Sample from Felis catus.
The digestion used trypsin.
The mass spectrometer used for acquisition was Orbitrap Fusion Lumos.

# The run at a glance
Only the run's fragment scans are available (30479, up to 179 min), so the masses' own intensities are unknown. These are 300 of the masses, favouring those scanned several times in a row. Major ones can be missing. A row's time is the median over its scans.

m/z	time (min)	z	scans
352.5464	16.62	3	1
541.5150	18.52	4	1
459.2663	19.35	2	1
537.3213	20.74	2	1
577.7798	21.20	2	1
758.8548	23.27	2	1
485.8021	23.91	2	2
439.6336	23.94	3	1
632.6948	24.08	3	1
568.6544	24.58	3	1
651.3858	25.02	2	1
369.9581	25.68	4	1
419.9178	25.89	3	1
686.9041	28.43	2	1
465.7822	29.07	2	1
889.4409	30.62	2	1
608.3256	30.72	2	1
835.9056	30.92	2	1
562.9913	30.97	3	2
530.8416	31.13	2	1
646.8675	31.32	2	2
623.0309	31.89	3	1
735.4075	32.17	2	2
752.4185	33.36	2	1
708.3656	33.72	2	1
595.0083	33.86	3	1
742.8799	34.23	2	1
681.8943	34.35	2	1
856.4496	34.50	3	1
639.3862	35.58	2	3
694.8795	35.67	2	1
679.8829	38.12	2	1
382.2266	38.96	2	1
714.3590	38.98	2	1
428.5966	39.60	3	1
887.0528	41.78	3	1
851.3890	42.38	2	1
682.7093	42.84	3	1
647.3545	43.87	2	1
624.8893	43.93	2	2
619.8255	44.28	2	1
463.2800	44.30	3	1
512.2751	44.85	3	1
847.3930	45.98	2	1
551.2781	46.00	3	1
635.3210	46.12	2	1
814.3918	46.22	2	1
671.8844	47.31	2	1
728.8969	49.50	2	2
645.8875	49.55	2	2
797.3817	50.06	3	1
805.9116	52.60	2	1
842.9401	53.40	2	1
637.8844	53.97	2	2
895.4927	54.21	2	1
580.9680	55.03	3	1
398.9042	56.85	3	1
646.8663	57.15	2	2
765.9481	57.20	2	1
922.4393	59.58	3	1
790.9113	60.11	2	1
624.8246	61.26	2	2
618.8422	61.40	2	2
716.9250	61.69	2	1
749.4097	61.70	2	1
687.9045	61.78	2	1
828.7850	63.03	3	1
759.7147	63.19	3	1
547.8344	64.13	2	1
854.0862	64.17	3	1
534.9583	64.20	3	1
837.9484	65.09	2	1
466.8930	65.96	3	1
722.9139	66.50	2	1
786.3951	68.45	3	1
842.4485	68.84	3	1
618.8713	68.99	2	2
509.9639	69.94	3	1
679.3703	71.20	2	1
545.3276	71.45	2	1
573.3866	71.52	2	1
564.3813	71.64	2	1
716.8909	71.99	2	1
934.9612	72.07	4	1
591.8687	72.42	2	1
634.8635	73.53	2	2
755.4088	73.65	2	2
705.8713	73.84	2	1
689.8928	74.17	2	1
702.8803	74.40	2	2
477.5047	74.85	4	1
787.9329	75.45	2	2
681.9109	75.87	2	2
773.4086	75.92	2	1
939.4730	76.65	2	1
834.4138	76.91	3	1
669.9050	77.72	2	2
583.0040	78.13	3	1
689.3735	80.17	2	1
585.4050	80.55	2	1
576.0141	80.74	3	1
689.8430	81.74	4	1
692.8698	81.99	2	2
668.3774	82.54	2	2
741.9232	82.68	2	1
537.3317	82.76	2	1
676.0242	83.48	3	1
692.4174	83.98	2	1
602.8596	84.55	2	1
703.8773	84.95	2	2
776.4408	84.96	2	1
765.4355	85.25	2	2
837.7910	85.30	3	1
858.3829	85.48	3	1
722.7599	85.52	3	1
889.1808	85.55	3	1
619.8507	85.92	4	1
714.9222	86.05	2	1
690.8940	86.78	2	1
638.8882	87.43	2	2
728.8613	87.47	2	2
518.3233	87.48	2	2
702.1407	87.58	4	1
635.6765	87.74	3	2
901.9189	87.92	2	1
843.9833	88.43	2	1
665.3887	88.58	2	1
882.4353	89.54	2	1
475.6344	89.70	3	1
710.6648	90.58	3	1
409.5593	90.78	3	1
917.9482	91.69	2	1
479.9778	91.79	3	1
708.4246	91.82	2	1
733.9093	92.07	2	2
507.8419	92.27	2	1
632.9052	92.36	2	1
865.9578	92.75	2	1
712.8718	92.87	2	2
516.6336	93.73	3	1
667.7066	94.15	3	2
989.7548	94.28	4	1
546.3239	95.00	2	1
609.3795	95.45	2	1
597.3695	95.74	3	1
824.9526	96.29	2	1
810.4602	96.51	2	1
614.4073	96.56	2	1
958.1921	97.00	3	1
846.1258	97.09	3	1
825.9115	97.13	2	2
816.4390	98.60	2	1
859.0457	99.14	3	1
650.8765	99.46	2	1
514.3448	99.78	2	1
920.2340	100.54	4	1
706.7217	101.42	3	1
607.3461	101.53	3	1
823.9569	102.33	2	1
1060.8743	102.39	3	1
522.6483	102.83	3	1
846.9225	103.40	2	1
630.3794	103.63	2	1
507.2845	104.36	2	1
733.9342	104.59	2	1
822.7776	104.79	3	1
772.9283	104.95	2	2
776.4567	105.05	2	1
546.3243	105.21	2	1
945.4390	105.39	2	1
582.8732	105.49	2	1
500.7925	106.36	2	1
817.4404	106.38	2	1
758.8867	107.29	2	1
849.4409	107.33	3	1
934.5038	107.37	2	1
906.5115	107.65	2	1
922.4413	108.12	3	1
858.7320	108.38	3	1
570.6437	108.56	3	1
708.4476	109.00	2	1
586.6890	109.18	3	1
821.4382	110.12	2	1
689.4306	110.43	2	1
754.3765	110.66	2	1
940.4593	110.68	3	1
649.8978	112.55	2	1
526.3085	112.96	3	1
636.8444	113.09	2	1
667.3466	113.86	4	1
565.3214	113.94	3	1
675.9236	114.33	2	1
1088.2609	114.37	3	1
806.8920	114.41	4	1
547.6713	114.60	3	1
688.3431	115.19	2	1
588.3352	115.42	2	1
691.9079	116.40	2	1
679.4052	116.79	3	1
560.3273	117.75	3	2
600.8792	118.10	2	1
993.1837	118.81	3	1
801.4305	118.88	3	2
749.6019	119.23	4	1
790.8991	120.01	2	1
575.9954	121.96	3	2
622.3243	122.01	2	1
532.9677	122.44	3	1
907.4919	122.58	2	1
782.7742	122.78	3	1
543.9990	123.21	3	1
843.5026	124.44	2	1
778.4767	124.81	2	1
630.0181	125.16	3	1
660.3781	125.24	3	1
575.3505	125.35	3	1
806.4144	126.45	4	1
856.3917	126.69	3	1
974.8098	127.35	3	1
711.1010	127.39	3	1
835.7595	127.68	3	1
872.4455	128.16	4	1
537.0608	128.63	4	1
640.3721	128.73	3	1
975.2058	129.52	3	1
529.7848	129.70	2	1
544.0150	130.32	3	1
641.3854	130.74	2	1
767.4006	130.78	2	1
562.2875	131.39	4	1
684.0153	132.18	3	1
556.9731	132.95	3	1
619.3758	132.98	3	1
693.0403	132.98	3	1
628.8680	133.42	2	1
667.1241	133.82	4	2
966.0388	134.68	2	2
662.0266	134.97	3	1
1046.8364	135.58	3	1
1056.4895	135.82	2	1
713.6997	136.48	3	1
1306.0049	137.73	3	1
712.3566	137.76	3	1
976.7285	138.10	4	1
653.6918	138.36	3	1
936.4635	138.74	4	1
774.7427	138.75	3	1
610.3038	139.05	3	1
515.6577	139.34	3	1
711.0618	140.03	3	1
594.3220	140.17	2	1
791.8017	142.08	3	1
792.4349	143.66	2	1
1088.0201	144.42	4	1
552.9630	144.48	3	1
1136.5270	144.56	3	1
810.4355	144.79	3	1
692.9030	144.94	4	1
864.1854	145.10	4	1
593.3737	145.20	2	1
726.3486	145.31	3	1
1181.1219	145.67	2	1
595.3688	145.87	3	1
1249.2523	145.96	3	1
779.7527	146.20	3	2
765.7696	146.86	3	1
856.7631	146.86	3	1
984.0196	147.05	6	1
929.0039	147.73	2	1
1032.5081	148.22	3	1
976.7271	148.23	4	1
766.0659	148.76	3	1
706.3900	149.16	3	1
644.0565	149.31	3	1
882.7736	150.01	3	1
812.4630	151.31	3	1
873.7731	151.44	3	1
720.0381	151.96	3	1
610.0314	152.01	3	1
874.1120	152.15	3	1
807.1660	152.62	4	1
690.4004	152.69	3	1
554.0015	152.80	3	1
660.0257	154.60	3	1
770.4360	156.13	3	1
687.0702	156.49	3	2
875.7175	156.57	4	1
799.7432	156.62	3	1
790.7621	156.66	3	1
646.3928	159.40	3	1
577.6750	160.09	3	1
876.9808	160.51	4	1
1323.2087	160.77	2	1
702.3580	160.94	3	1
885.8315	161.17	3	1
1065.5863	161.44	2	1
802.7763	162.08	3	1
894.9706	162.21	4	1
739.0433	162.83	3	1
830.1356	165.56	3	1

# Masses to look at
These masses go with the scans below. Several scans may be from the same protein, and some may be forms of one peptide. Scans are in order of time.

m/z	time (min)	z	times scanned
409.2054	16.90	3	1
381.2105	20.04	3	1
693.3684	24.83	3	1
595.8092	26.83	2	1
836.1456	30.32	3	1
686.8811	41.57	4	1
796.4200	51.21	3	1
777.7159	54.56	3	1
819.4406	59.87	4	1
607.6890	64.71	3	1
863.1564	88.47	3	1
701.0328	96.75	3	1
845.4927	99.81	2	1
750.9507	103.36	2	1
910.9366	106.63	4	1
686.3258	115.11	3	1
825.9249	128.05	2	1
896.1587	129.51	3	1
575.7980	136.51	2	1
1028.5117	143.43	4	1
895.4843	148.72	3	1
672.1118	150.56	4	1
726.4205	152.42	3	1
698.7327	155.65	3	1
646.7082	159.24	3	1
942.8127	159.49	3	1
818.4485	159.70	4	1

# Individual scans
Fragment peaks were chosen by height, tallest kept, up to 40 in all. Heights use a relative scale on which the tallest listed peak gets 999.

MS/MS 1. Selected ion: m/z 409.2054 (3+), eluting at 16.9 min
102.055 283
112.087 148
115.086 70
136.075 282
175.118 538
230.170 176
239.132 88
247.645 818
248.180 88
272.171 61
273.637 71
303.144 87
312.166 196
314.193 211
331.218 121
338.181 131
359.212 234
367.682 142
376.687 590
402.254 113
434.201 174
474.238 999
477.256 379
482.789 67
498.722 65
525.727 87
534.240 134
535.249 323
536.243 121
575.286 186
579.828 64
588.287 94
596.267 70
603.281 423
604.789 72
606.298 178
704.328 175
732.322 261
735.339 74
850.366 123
Peptide: (+229.16)-EDEEYRR 99%
Explained peaks:
* 474.24 = b2
* 247.65 = y3^2
* 376.69 = y5^2
* 175.12 = y1
* 603.28 = b3
* 477.26 = y3-NH3
* 102.06 = imm(E)
* 136.08 = imm(Y)
* 732.32 = b4
* 359.21 = b1
* 314.19 = y2-NH3
* 312.17 = y4^2
* 575.29 = a3
* 606.30 = y4-NH3
* 230.17 = whole tag
* 704.33 = a4
* 434.20 = y6^2
* 112.09 = imm(R-NH3)
* 367.68 = y5-H2O^2
* 850.37 = y6-NH3
* 331.22 = y2
* 239.13 = y3-NH3^2
* 735.34 = y5-NH3

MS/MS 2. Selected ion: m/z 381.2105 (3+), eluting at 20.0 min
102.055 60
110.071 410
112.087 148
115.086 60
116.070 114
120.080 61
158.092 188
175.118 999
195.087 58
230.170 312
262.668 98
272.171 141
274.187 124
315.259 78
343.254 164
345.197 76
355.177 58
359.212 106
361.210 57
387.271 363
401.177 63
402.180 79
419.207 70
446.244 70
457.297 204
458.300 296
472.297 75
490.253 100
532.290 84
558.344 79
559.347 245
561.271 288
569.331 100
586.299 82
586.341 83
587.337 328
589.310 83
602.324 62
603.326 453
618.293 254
Peptide: (+229.16)-DTDGHLVR 99%
Explained peaks:
* 175.12 = y1
* 110.07 = imm(H)
* 387.27 = y3
* 230.17 = whole tag
* 561.27 = b3
* 618.29 = b4
* 158.09 = y1-NH3
* 112.09 = imm(R-NH3)
* 274.19 = y2
* 262.67 = y4^2
* 345.20 = b1
* 446.24 = b2
* 195.09 = internal GH

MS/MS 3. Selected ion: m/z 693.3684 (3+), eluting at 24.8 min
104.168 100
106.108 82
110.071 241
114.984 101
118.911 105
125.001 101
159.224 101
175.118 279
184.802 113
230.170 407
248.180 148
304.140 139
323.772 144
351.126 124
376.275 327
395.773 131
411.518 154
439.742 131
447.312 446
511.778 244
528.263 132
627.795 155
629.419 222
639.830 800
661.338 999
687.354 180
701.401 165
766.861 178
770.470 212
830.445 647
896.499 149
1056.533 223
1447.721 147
Peptide: (+229.16)-EGTLAEPEHDSHVAK(+229.16) 99%
Explained peaks:
* 830.45 = b6
* 447.31 = y2
* 230.17 = whole tag
* 376.28 = y1
* 511.78 = y7^2
* 110.07 = imm(H)
* 1056.53 = b8
* 770.47 = y5
* 766.86 = b12^2
* 701.40 = b5

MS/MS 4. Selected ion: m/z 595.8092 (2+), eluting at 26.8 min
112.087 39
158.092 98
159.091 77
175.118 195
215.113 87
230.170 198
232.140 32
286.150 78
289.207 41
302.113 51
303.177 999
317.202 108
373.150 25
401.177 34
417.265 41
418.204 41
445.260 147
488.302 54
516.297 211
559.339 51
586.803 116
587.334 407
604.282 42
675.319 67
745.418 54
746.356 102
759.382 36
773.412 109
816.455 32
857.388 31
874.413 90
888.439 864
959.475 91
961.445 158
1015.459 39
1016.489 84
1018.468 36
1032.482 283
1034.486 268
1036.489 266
Peptide: (+229.16)-SQAAWDAGR 99%
Explained peaks:
* 303.18 = y3
* 888.44 = b6
* 587.33 = b4
* 516.30 = b3
* 230.17 = whole tag
* 175.12 = y1
* 445.26 = b2
* 586.80 = precursor-H2O^2
* 773.41 = b5
* 317.20 = b1
* 746.36 = y7
* 158.09 = y1-NH3
* 959.48 = b7
* 874.41 = y8
* 215.11 = y2-NH3
* 1016.49 = b8
* 286.15 = y3-NH3
* 159.09 = imm(W)
* 675.32 = y6
* 745.42 = a5
* 488.30 = a3
* 559.34 = a4
* 302.11 = internal WD
* 604.28 = y5
* 289.21 = a1
* 417.27 = a2
* 418.20 = y4
* 112.09 = imm(R-NH3)
* 401.18 = y4-NH3
* 232.14 = y2
* 857.39 = y8-NH3
* 373.15 = internal AWD

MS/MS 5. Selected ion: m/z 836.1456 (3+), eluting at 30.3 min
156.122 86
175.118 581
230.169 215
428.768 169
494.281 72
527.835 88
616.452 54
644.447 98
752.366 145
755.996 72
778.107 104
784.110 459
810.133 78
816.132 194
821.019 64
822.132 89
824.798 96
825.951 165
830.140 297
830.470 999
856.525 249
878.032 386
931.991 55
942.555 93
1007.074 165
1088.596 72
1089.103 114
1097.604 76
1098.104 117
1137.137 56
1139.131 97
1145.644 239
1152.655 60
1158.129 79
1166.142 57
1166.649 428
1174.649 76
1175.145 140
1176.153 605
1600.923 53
Peptide: (+229.16)-GK(+229.16)PDVVVK(+229.16)EDEEYRR 99%
Explained peaks:
* 830.47 = precursor-NH3^3
* 175.12 = y1
* 1166.65 = b14^2
* 878.03 = b10^2
* 830.14 = precursor-H2O^3
* 856.53 = b4
* 230.17 = whole tag
* 428.77 = b4^2
* 825.95 = y11^2
* 1007.07 = b12^2
* 752.37 = y5
* 1089.10 = b13^2 iso1
* 644.45 = b2
* 942.56 = b11^2
* 527.84 = b6^2
* 494.28 = y3
* 756.00 = b8^2
* 1088.60 = b13^2
* 931.99 = y13^2
* 616.45 = a2

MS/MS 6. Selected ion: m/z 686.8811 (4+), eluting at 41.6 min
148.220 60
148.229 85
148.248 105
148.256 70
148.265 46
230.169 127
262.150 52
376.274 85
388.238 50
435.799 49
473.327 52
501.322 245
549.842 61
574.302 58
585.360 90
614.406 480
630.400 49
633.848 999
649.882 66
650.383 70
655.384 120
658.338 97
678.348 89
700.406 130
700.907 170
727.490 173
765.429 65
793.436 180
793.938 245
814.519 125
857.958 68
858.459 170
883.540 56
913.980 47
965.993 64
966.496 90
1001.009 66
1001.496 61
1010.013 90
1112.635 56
Peptide: (+229.16)-GTILISSEEGETEANNHK(+229.16)K(+229.16) 99%
Explained peaks:
* 614.41 = b4
* 501.32 = b3
* 793.94 = y10^2 iso1
* 793.44 = y10^2
* 727.49 = b5
* 700.91 = y8^2 iso1
* 700.41 = y8^2
* 230.17 = whole tag
* 814.52 = b6
* 585.36 = y6^2
* 966.50 = y13^2 iso1
* 376.27 = y1
* 650.38 = y7^2 iso1
* 857.96 = y11^2
* 649.88 = y7^2
* 965.99 = y13^2
* 549.84 = y5^2
* 883.54 = b7-H2O
* 473.33 = a3
* 388.24 = b2
* 435.80 = y3^2

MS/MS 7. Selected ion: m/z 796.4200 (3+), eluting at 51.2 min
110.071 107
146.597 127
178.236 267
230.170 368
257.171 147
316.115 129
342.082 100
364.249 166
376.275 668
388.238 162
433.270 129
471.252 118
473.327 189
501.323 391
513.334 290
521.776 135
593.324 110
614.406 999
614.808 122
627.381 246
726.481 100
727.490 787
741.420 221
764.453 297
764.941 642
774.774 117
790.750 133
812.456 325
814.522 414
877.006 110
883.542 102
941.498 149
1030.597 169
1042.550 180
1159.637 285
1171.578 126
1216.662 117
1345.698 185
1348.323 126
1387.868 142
Against scan 6, this peptide measures about 357.26 Da lighter. The peaks in common include that scan's b2, b3, b4, b5, b6 and y1. Moved by the same mass, divided by the ion's charge: that scan's y3^2 to 257.17 (y2^2 here), y7^2 to 471.25 (y6^2 here), y8^2 to 521.78 (y7^2 here), y10^2 to 614.81 (y9^2 here).
Peptide: (+229.16)-GTILISSEEGETEANNHK(+229.16) 99%
Explained peaks:
* 614.41 = b4
* 727.49 = b5
* 376.28 = y1
* 814.52 = b6
* 501.32 = b3
* 230.17 = whole tag
* 812.46 = y5
* 513.33 = y2
* 1159.64 = b9
* 627.38 = y3
* 741.42 = y4
* 473.33 = a3
* 1345.70 = b11
* 1042.55 = y7
* 1030.60 = b8
* 388.24 = b2
* 941.50 = y6
* 257.17 = y2^2
* 521.78 = y7^2
* 790.75 = precursor-NH3^3
* 316.12 = internal EEG
* 1171.58 = y8
* 614.81 = y9^2
* 471.25 = y6^2
* 1216.66 = b10
* 110.07 = imm(H)
* 883.54 = b7-H2O

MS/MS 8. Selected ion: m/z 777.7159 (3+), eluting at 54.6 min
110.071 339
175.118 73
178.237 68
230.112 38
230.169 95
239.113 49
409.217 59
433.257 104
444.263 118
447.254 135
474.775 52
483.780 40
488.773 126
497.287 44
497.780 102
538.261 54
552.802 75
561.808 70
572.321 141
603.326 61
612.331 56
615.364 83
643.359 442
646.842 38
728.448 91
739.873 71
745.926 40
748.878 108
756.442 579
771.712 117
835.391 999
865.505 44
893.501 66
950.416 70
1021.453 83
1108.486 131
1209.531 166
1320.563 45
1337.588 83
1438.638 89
Peptide: (+229.16)-VDQALHTQTSADPAEEYAR 99%
Explained peaks:
* 835.39 = y7
* 756.44 = b5
* 643.36 = b4
* 110.07 = imm(H)
* 1209.53 = y11
* 572.32 = b3
* 447.25 = b6^2
* 1108.49 = y10
* 488.77 = b7-H2O^2
* 444.26 = b2
* 771.71 = precursor-H2O^3
* 748.88 = b12^2
* 497.78 = b7^2
* 230.17 = whole tag
* 728.45 = a5
* 1438.64 = y13
* 1021.45 = y9
* 1337.59 = y12
* 615.36 = a4
* 552.80 = b8-H2O^2
* 175.12 = y1
* 739.87 = b12-H2O^2
* 950.42 = y8
* 561.81 = b8^2
* 893.50 = b6
* 603.33 = b9-H2O^2
* 409.22 = y3
* 612.33 = b9^2
* 538.26 = y4
* 239.11 = internal HT
* 1320.56 = y12-NH3
* 865.51 = a6
* 230.11 = internal TQ
* 646.84 = b10-H2O^2

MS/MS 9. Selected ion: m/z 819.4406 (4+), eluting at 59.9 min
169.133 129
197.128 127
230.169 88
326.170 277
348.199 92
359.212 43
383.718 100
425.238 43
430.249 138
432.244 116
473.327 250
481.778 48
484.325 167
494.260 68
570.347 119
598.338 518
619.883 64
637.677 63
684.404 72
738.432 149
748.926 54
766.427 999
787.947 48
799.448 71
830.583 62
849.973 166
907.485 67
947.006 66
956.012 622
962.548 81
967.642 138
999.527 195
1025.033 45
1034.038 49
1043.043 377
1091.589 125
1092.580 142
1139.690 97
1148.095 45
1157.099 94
Peptide: (+229.16)-EAPAPAPVEVSSPDTTEEVGDHK(+229.16)PK(+229.16) 99%
Explained peaks:
* 766.43 = b6
* 956.01 = y13^2
* 598.34 = b4
* 1043.04 = y15^2
* 326.17 = internal PVE
* 473.33 = y2
* 999.53 = y14^2
* 484.33 = y4^2
* 849.97 = y11^2
* 738.43 = a6
* 1092.58 = y16^2
* 430.25 = b2
* 967.64 = y4
* 169.13 = internal PV-CO
* 197.13 = internal PV
* 1091.59 = b9
* 570.35 = y6^2
* 1139.69 = y6
* 1157.10 = y17^2
* 230.17 = whole tag
* 962.55 = b8
* 684.40 = y8^2
* 799.45 = y10^2
* 494.26 = internal PAPVE
* 907.49 = y12^2
* 947.01 = y13-H2O^2
* 619.88 = y7^2
* 637.68 = y13^3
* 830.58 = y3
* 748.93 = y9^2
* 1034.04 = y15-H2O^2
* 1148.10 = y17-H2O^2
* 425.24 = internal PVEV
* 359.21 = b1

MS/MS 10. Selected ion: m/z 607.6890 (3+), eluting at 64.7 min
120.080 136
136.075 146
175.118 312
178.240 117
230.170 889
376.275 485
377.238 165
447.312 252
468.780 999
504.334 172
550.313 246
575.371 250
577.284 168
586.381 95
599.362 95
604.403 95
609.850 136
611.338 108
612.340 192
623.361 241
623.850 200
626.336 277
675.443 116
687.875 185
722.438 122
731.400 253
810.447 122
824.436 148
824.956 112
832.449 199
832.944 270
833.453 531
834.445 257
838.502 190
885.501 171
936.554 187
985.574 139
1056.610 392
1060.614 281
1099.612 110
Peptide: (+229.16)-K(+229.16)AYDYFQAK(+229.16) 99%
Explained peaks:
* 468.78 = b4^2
* 230.17 = whole tag
* 376.28 = y1
* 447.31 = y2
* 575.37 = y3
* 550.31 = b5^2
* 623.85 = b6^2
* 936.55 = b4
* 687.88 = b7^2
* 885.50 = y5
* 136.08 = imm(Y)
* 120.08 = imm(F)
* 722.44 = y4
* 1099.61 = b5

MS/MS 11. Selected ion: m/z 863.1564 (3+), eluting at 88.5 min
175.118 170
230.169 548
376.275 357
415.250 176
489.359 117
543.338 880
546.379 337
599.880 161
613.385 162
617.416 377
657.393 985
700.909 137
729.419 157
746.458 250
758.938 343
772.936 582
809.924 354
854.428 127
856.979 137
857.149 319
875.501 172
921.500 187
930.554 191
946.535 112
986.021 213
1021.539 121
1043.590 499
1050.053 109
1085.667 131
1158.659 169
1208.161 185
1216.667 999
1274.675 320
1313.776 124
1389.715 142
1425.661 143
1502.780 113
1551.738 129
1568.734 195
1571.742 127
Peptide: (+229.16)-GQVVK(+229.16)DIDSGSPAEEAGLK(+229.16) 99%
Explained peaks:
* 657.39 = b8^2
* 543.34 = b6^2
* 772.94 = b11^2
* 230.17 = whole tag
* 1043.59 = y8
* 617.42 = y4
* 376.28 = y1
* 546.38 = y3
* 1274.68 = y11
* 857.15 = precursor-H2O^3
* 746.46 = y5
* 986.02 = b15^2
* 921.50 = b14^2
* 415.25 = b2
* 875.50 = y6
* 613.39 = b4
* 599.88 = b7^2
* 729.42 = b10^2
* 700.91 = b9^2
* 856.98 = b13^2
* 1085.67 = b6
* 1313.78 = b8
* 1021.54 = b16^2
* 489.36 = y2
* 1502.78 = y13
* 946.54 = y7
* 1050.05 = b17^2

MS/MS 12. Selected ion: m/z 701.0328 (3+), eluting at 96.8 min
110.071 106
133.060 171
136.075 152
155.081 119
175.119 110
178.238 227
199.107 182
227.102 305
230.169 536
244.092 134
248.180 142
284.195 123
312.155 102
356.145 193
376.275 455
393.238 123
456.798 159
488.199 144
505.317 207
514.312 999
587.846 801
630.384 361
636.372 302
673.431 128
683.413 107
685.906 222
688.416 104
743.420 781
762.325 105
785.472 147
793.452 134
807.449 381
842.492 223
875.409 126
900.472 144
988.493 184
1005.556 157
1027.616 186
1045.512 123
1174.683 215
Peptide: (+229.16)-EK(+229.16)PVDFPVDQPEEN 99%
Explained peaks:
* 514.31 = b5^2
* 587.85 = b6^2
* 743.42 = b9^2
* 230.17 = whole tag
* 807.45 = b10^2
* 227.10 = internal PE
* 636.37 = b7^2
* 685.91 = b8^2
* 1174.68 = b6
* 356.15 = internal PEE
* 1027.62 = b5
* 199.11 = internal PE-CO
* 133.06 = y1
* 456.80 = b4^2
* 488.20 = y4
* 244.09 = y2-H2O
* 312.16 = internal PVD

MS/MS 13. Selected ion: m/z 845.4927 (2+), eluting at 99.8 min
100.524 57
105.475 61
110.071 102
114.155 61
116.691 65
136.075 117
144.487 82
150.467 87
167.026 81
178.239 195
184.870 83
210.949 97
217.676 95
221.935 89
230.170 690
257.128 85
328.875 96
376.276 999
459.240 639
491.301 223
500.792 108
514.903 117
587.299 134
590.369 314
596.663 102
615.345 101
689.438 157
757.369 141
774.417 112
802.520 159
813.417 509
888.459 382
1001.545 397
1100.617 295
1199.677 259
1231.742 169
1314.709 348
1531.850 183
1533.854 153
Peptide: (+229.16)-GGDQTSLLVVDK(+229.16) 99%
Explained peaks:
* 376.28 = y1
* 230.17 = whole tag
* 459.24 = b3
* 1001.55 = b8
* 888.46 = b7
* 1314.71 = b11
* 590.37 = y3
* 1100.62 = b9
* 1199.68 = b10
* 491.30 = y2
* 1231.74 = y9
* 802.52 = y5
* 689.44 = y4
* 757.37 = b6-H2O
* 587.30 = b4

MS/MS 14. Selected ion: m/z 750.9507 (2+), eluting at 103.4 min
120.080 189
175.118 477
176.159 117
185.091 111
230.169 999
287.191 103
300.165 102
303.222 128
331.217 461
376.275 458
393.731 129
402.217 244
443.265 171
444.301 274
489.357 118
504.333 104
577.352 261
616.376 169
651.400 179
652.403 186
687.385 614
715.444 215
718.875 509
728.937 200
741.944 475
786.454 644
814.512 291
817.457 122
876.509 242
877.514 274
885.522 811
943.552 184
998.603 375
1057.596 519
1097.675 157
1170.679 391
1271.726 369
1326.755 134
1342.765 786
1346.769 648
Peptide: (+229.16)-TLNEVVIVSAAR 99%
Explained peaks:
* 230.17 = whole tag
* 885.52 = b6
* 786.45 = b5
* 687.39 = b4
* 1057.60 = y10
* 175.12 = y1
* 741.94 = precursor-H2O^2
* 331.22 = b1
* 1170.68 = y11
* 998.60 = b7
* 814.51 = y8
* 444.30 = b2
* 715.44 = y7
* 943.55 = y9
* 616.38 = y6
* 1097.68 = b8
* 303.22 = a1
* 300.17 = y3-NH3

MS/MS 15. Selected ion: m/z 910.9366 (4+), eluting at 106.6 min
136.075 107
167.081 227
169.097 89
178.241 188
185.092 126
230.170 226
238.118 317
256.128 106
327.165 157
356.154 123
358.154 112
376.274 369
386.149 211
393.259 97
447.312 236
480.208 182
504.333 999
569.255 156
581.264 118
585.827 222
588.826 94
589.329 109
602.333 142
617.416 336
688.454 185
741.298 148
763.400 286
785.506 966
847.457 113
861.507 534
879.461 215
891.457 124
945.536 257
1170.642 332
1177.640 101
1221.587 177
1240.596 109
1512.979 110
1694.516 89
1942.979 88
Peptide: (+42.01)-AEPSAATQSPSVSSSSSGAEPSAPGGGSPGAC(+57.02)PALGAK(+229.16) 90%
Explained peaks:
* 504.33 = y3
* 785.51 = y6
* 376.27 = y1
* 617.42 = y4
* 1170.64 = y10
* 238.12 = internal PSA-H2O
* 763.40 = y15^2
* 945.54 = y7
* 447.31 = y2
* 167.08 = internal PS-H2O
* 230.17 = whole tag
* 585.83 = y10^2
* 386.15 = internal PGAC(+57.02)
* 688.45 = y5
* 480.21 = b5-H2O
* 327.17 = internal PSAA
* 569.26 = b6
* 185.09 = internal PS
* 356.15 = internal PGGGS
* 256.13 = internal PSA
* 393.26 = y6^2
* 169.10 = internal AP

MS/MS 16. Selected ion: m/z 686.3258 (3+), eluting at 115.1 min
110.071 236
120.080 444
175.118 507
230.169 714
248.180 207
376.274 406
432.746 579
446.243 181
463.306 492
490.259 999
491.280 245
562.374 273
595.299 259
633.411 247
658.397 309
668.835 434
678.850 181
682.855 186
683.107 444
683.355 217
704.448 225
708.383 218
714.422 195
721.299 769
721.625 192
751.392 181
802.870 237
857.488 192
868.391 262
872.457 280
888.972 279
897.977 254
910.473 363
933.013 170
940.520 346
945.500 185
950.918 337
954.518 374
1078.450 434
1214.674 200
Peptide: (+229.16)-TDC(+57.02)DIEDDRLAAMFR 99%
Explained peaks:
* 490.26 = y8^2
* 721.30 = b4
* 230.17 = whole tag
* 432.75 = y7^2
* 175.12 = y1
* 120.08 = imm(F)
* 668.84 = y11^2
* 1078.45 = b7
* 868.39 = b13^2
* 595.30 = y5
* 802.87 = b12^2
* 708.38 = y6
* 446.24 = b2

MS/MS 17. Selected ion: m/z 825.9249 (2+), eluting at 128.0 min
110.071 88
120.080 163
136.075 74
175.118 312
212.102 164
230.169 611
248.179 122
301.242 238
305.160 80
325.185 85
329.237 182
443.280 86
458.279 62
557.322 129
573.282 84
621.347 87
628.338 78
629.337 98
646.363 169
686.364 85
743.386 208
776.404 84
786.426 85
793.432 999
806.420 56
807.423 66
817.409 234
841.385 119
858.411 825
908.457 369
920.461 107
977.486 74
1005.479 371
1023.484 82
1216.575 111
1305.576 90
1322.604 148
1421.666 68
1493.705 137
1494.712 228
Peptide: (+229.16)-VNNADDFPNLFR 99%
Explained peaks:
* 793.43 = y6
* 858.41 = b6
* 230.17 = whole tag
* 1005.48 = b7
* 908.46 = y7
* 175.12 = y1
* 301.24 = a1
* 817.41 = precursor-NH3^2
* 743.39 = b5
* 329.24 = b1
* 646.36 = y5
* 212.10 = internal PN
* 120.08 = imm(F)
* 1322.60 = y11
* 557.32 = b3
* 841.39 = b6-NH3
* 1216.58 = b9
* 629.34 = y5-NH3
* 1305.58 = y11-NH3
* 443.28 = b2
* 325.19 = internal PNL
* 776.40 = y6-NH3
* 1023.48 = y8
* 305.16 = y2-NH3
* 977.49 = a7

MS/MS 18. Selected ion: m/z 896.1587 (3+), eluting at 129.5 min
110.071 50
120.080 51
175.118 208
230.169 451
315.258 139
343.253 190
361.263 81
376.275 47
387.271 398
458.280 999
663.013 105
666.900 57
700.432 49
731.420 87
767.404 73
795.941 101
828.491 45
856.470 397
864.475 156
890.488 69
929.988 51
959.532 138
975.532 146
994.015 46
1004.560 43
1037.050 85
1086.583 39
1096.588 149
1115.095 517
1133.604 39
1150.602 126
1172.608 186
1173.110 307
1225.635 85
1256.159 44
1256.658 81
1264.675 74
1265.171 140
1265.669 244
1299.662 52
Peptide: (+229.16)-IN(+0.98)GVFVDK(+229.16)EEHMQVVDLVR 99%
Explained peaks:
* 458.28 = b2
* 1115.10 = y17^2
* 230.17 = whole tag
* 387.27 = y3
* 856.47 = y12^2
* 1173.11 = y18^2 iso1
* 175.12 = y1
* 343.25 = b1
* 1172.61 = y18^2
* 864.48 = b11^2
* 1096.59 = y9
* 975.53 = b7
* 315.26 = a1
* 959.53 = y8
* 1150.60 = b16^2
* 795.94 = b10^2
* 731.42 = b9^2
* 1037.05 = y15^2
* 1225.64 = y10
* 890.49 = precursor-NH3^3
* 666.90 = b8^2
* 929.99 = b12^2
* 120.08 = imm(F)
* 110.07 = imm(H)
* 700.43 = y6
* 994.02 = b13^2
* 828.49 = y7
* 1086.58 = y16^2

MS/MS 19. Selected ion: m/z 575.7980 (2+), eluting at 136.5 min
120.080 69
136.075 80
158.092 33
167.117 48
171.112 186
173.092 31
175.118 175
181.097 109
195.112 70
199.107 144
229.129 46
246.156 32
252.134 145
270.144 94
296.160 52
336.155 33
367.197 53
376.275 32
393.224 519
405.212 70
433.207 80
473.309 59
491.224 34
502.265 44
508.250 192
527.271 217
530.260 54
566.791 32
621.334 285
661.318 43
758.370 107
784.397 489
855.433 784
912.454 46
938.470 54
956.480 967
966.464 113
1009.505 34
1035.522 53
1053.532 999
Peptide: (+229.16)-YVEM(+15.99)HAR 90%
Explained peaks:
* 621.33 = b3
* 175.12 = y1
* 758.37 = y6
* 136.08 = imm(Y)
* 530.26 = y4
* 229.13 = y2-NH3
* 158.09 = y1-NH3
* 246.16 = y2
* 566.79 = precursor-H2O^2

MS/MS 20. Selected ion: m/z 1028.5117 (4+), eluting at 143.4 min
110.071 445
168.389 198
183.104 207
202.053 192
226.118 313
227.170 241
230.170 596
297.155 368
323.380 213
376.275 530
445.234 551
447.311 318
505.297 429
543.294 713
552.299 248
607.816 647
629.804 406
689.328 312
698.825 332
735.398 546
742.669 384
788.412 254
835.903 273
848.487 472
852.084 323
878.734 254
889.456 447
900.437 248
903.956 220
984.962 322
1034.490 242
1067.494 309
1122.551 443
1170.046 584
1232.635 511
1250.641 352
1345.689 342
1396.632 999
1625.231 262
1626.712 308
Peptide: (+229.16)-AIVDC(+57.02)GFEHPSEVQHEC(+57.02)IPQAILGMDVLC(+57.02)QAK(+229.16) isolated at M+1 45%; else (+229.16)-AIVDC(+57.02)GFEHPSEVQ(+0.98)HEC(+57.02)IPQAILGMDVLC(+57.02)QAK(+229.16) 40%; else another sequence or form 15%
Deamidation and a 13C precursor both add about 1 Da.
Explained peaks under the best match:
* 230.17 = whole tag
* 735.40 = y4
* 376.28 = y1
* 1232.64 = y9-H2O
* 848.49 = y5
* 110.07 = imm(H)
* 629.80 = b9^2
* 297.16 = internal PQA
* 1250.64 = y9
* 447.31 = y2
* 835.90 = b13^2
* 788.41 = b5
* 878.73 = b21^3

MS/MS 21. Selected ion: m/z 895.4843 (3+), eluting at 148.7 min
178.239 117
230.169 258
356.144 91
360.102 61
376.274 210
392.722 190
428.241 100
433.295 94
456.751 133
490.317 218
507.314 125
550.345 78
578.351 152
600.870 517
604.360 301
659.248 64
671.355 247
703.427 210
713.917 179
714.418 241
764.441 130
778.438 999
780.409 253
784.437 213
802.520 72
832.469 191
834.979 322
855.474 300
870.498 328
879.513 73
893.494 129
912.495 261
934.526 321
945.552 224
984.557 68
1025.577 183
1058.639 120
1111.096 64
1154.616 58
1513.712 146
Peptide: (+229.16)-GSPAELAGLEDEDIIIEVNGGK(+229.16) 99%
Explained peaks:
* 604.36 = y4
* 855.47 = b7
* 912.50 = b8
* 230.17 = whole tag
* 671.36 = b5
* 945.55 = y7
* 490.32 = y3
* 784.44 = b6
* 376.27 = y1
* 703.43 = y5
* 832.47 = y6
* 1025.58 = b9
* 1513.71 = b13
* 1058.64 = y8
* 433.30 = y2
* 360.10 = internal DED
* 1154.62 = b10

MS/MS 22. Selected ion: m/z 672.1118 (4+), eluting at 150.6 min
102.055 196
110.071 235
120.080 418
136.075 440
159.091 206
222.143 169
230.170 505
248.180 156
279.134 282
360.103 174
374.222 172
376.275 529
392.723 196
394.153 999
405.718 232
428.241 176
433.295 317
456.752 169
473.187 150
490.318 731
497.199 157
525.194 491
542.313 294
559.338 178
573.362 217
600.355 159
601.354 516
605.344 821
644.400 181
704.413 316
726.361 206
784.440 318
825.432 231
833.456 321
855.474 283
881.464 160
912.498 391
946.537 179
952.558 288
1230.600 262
Relative to scan 21, this peptide measures about 0.99 Da heavier. The peaks in common include scan 21's b6, b7, b8, y1, y2 and y3. Moved by the same mass: scan 21's y4 to 605.34, y5 to 704.41, y6 to 833.46, y7 to 946.54.
Peptide: (+229.16)-GSPAELAGLEDEDIIIEVN(+0.98)GGK(+229.16) 99%
Explained peaks:
* 605.34 = y4
* 490.32 = y3
* 376.28 = y1
* 230.17 = whole tag
* 912.50 = b8
* 833.46 = y6
* 784.44 = b6
* 433.30 = y2
* 704.41 = y5
* 542.31 = b4
* 855.47 = b7
* 102.06 = imm(E)
* 946.54 = y7
* 360.10 = internal DED
* 374.22 = b2
* 473.19 = internal DEDI

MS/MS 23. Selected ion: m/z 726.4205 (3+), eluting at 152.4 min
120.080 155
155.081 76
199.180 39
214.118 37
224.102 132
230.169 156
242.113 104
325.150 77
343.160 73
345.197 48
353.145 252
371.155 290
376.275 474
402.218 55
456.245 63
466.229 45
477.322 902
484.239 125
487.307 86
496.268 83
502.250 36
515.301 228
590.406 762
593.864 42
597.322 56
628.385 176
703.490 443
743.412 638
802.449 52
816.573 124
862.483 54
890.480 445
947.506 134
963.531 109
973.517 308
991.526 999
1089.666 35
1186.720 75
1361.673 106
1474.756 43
Peptide: (+229.16)-DGIIDFTPGSELLITK(+229.16) 99%
Explained peaks:
* 991.53 = b7
* 477.32 = y2
* 590.41 = y3
* 743.41 = b5
* 376.28 = y1
* 890.48 = b6
* 703.49 = y4
* 973.52 = b7-H2O
* 371.16 = internal PGSE
* 515.30 = b3
* 628.39 = b4
* 230.17 = whole tag
* 120.08 = imm(F)
* 224.10 = internal PGS-H2O
* 484.24 = internal PGSEL
* 816.57 = y5
* 963.53 = a7
* 1361.67 = b11
* 242.11 = internal PGS
* 487.31 = a3
* 155.08 = internal PG
* 1186.72 = y9
* 343.16 = internal TPGS
* 597.32 = internal PGSELL
* 402.22 = b2
* 862.48 = a6
* 345.20 = b1
* 1474.76 = b12
* 593.86 = y9^2
* 1089.67 = y8

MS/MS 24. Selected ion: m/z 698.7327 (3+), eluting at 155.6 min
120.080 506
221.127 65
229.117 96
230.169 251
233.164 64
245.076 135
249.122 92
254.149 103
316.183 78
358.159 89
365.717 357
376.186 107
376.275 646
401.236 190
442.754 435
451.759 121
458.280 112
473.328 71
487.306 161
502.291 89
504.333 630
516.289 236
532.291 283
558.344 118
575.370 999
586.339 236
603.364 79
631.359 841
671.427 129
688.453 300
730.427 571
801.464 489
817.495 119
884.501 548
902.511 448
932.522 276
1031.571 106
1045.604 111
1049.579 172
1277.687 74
Peptide: (+229.16)-SSQVVATFLDELAQK(+229.16) 99%
Explained peaks:
* 575.37 = y3
* 631.36 = b4
* 376.28 = y1
* 504.33 = y2
* 730.43 = b5
* 884.50 = b7-H2O
* 120.08 = imm(F)
* 801.46 = b6
* 902.51 = b7
* 688.45 = y4
* 532.29 = b3
* 932.52 = y6
* 230.17 = whole tag
* 1049.58 = b8
* 487.31 = y2-NH3
* 245.08 = internal DE
* 671.43 = y4-NH3
* 817.50 = y5
* 558.34 = y3-NH3
* 1045.60 = y7
* 376.19 = internal FLD
* 1031.57 = b8-H2O
* 229.12 = internal LD
* 249.12 = internal TF
* 358.16 = internal LDE
* 603.36 = a4
* 1277.69 = b10
* 221.13 = internal TF-CO

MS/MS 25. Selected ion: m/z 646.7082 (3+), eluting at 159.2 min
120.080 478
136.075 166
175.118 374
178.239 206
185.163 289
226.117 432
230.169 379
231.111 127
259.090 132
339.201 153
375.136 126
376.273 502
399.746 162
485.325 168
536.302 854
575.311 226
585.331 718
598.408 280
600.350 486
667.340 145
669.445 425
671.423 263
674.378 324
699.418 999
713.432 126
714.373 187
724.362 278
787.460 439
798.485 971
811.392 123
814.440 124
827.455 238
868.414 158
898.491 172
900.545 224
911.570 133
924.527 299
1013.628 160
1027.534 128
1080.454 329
Peptide: (+229.16)-AALLAELEALEPEALR 99%
Explained peaks:
* 798.49 = b6
* 585.33 = y5
* 669.45 = b5
* 230.17 = whole tag
* 175.12 = y1
* 598.41 = b4
* 827.46 = y7
* 714.37 = y6
* 898.49 = y8
* 485.33 = b3
* 911.57 = b7
* 1027.53 = y9
Probably mixed in: (+229.16)-IAEGVPQLLIVLTADR/3 at m/z 646.39, with y5 575.31, b4 600.35, y6 674.38, b5 699.42, y7 787.46, y8 900.55, b7 924.53, y9 1013.63

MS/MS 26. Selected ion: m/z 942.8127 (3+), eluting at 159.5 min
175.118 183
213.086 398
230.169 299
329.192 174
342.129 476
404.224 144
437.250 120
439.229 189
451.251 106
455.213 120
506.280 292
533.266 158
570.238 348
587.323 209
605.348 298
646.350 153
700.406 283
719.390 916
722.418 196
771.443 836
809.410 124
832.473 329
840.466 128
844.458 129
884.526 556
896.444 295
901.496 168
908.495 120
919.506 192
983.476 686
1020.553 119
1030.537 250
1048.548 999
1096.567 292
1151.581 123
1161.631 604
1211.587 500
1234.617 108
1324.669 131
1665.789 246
Peptide: (+229.16)-FEVNISELPDEIDISSYIEQTR 99%
Explained peaks:
* 1048.55 = b7
* 719.39 = b4
* 983.48 = y8
* 1161.63 = b8
* 1211.59 = y10
* 342.13 = internal PDE
* 213.09 = internal PD
* 570.24 = internal PDEID
* 832.47 = b5
* 230.17 = whole tag
* 605.35 = b3
* 896.44 = y7
* 506.28 = b2
* 1096.57 = y9
* 1030.54 = b7-H2O
* 1665.79 = y14
* 919.51 = b6
* 175.12 = y1
* 901.50 = b6-H2O
* 533.27 = y4
* 646.35 = y5
* 404.22 = y3
* 1324.67 = y11
* 809.41 = y6
* 455.21 = internal ELPD
* 1020.55 = a7

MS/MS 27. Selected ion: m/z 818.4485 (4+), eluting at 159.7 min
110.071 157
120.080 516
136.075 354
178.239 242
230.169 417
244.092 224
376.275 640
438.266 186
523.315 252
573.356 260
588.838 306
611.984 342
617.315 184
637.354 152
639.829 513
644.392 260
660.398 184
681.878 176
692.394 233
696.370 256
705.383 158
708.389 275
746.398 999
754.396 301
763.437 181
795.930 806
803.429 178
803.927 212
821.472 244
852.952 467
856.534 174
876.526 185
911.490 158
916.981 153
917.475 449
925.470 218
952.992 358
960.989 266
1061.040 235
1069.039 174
Peptide: (+229.16)-K(+229.16)EDITMWEVNEAFSLVVLANM(+15.99)K(+229.16) 99%
Explained peaks:
* 746.40 = b8^2
* 795.93 = b9^2
* 376.28 = y1
* 120.08 = imm(F)
* 852.95 = b10^2
* 917.48 = b11^2
* 230.17 = whole tag
* 952.99 = b12^2
* 588.84 = b6^2
* 708.39 = y4
* 644.39 = y4-CH4SO
* 573.36 = y3-CH4SO
* 523.32 = y2
* 821.47 = y5
* 1061.04 = b14-H2O^2
* 244.09 = internal NE
* 681.88 = b7^2
* 637.35 = y3

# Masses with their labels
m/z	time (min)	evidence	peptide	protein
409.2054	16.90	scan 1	(+229.16)-EDEEYRR	ACAT1
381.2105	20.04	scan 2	(+229.16)-DTDGHLVR	PDZK1
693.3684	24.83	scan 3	(+229.16)-EGTLAEPEHDSHVAK(+229.16)	PDZK1
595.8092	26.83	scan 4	(+229.16)-SQAAWDAGR	ACAT1
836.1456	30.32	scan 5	(+229.16)-GK(+229.16)PDVVVK(+229.16)EDEEYRR	ACAT1
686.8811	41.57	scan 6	(+229.16)-GTILISSEEGETEANNHK(+229.16)K(+229.16)	UBA2
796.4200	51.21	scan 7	(+229.16)-GTILISSEEGETEANNHK(+229.16)	UBA2
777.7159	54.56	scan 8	(+229.16)-VDQALHTQTSADPAEEYAR	THOP1
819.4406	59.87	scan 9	(+229.16)-EAPAPAPVEVSSPDTTEEVGDHK(+229.16)PK(+229.16)	PDZK1
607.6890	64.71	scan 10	(+229.16)-K(+229.16)AYDYFQAK(+229.16)	PDZK1
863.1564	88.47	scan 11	(+229.16)-GQVVK(+229.16)DIDSGSPAEEAGLK(+229.16)	PDZK1
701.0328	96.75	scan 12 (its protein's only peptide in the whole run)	(+229.16)-EK(+229.16)PVDFPVDQPEEN	ZNF326 (rests on one peptide)
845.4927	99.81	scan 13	(+229.16)-GGDQTSLLVVDK(+229.16)	PDZK1
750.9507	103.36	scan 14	(+229.16)-TLNEVVIVSAAR	ACAT1
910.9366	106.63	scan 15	(+42.01)-AEPSAATQSPSVSSSSSGAEPSAPGGGSPGAC(+57.02)PALGAK(+229.16)	RTN3
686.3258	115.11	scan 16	(+229.16)-TDC(+57.02)DIEDDRLAAMFR	ACACA
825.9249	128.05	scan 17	(+229.16)-VNNADDFPNLFR	ACACA
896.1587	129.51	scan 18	(+229.16)-IN(+0.98)GVFVDK(+229.16)EEHMQVVDLVR	PDZK1
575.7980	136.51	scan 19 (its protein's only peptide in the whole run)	(+229.16)-YVEM(+15.99)HAR	RGMB (rests on one peptide)
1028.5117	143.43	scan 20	(+229.16)-AIVDC(+57.02)GFEHPSEVQHEC(+57.02)IPQAILGMDVLC(+57.02)QAK(+229.16) isolated at M+1 (uncertain)	DDX39B
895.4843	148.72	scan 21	(+229.16)-GSPAELAGLEDEDIIIEVNGGK(+229.16)	PDZK1
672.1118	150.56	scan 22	(+229.16)-GSPAELAGLEDEDIIIEVN(+0.98)GGK(+229.16)	PDZK1
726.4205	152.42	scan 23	(+229.16)-DGIIDFTPGSELLITK(+229.16)	MYO1C
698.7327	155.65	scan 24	(+229.16)-SSQVVATFLDELAQK(+229.16)	THOP1
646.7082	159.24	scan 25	(+229.16)-AALLAELEALEPEALR	UAP1L1
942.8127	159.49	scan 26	(+229.16)-FEVNISELPDEIDISSYIEQTR	DDX39B
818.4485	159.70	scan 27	(+229.16)-K(+229.16)EDITMWEVNEAFSLVVLANM(+15.99)K(+229.16)	ACAT1

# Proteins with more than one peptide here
- Scans 1, 4, 5, 14 and 27: 5 peptides of Acetyl-CoA acetyltransferase, mitochondrial (ACAT1, A0ABI7XE45). These scans cover residues 38-49, 222-230, 244-258 and 344-365 of its 427 residues.
- Scans 2, 3, 9, 10, 11, 13, 18, 21 and 22: 8 peptides of PDZ domain-containing protein (PDZK1, A0ABI7ZKX1). These scans cover residues 104-111, 133-151, 340-358, 386-397, 426-450, 482-503, 531-539 and 559-573 of its 592 residues.
- Scans 6 and 7: 2 peptides of SUMO-activating enzyme subunit 2 (UBA2, A0ABI7XL37). These scans cover residues 487-505 of its 640 residues.
- Scans 8 and 24: 2 peptides of Thimet oligopeptidase (THOP1, A0ABI7YAK7). These scans cover residues 286-300 and 559-577 of its 686 residues.
- Scans 16 and 17: 2 peptides of Acetyl-CoA carboxylase 1 (ACACA, A0ABI8ACI9). These scans cover residues 363-374 and 1334-1348 of its 2385 residues.
- Scans 20 and 26: 2 peptides of RNA helicase (DDX39B, A0ABI7Z9L1). These scans cover residues 66-97 and 414-435 of its 435 residues.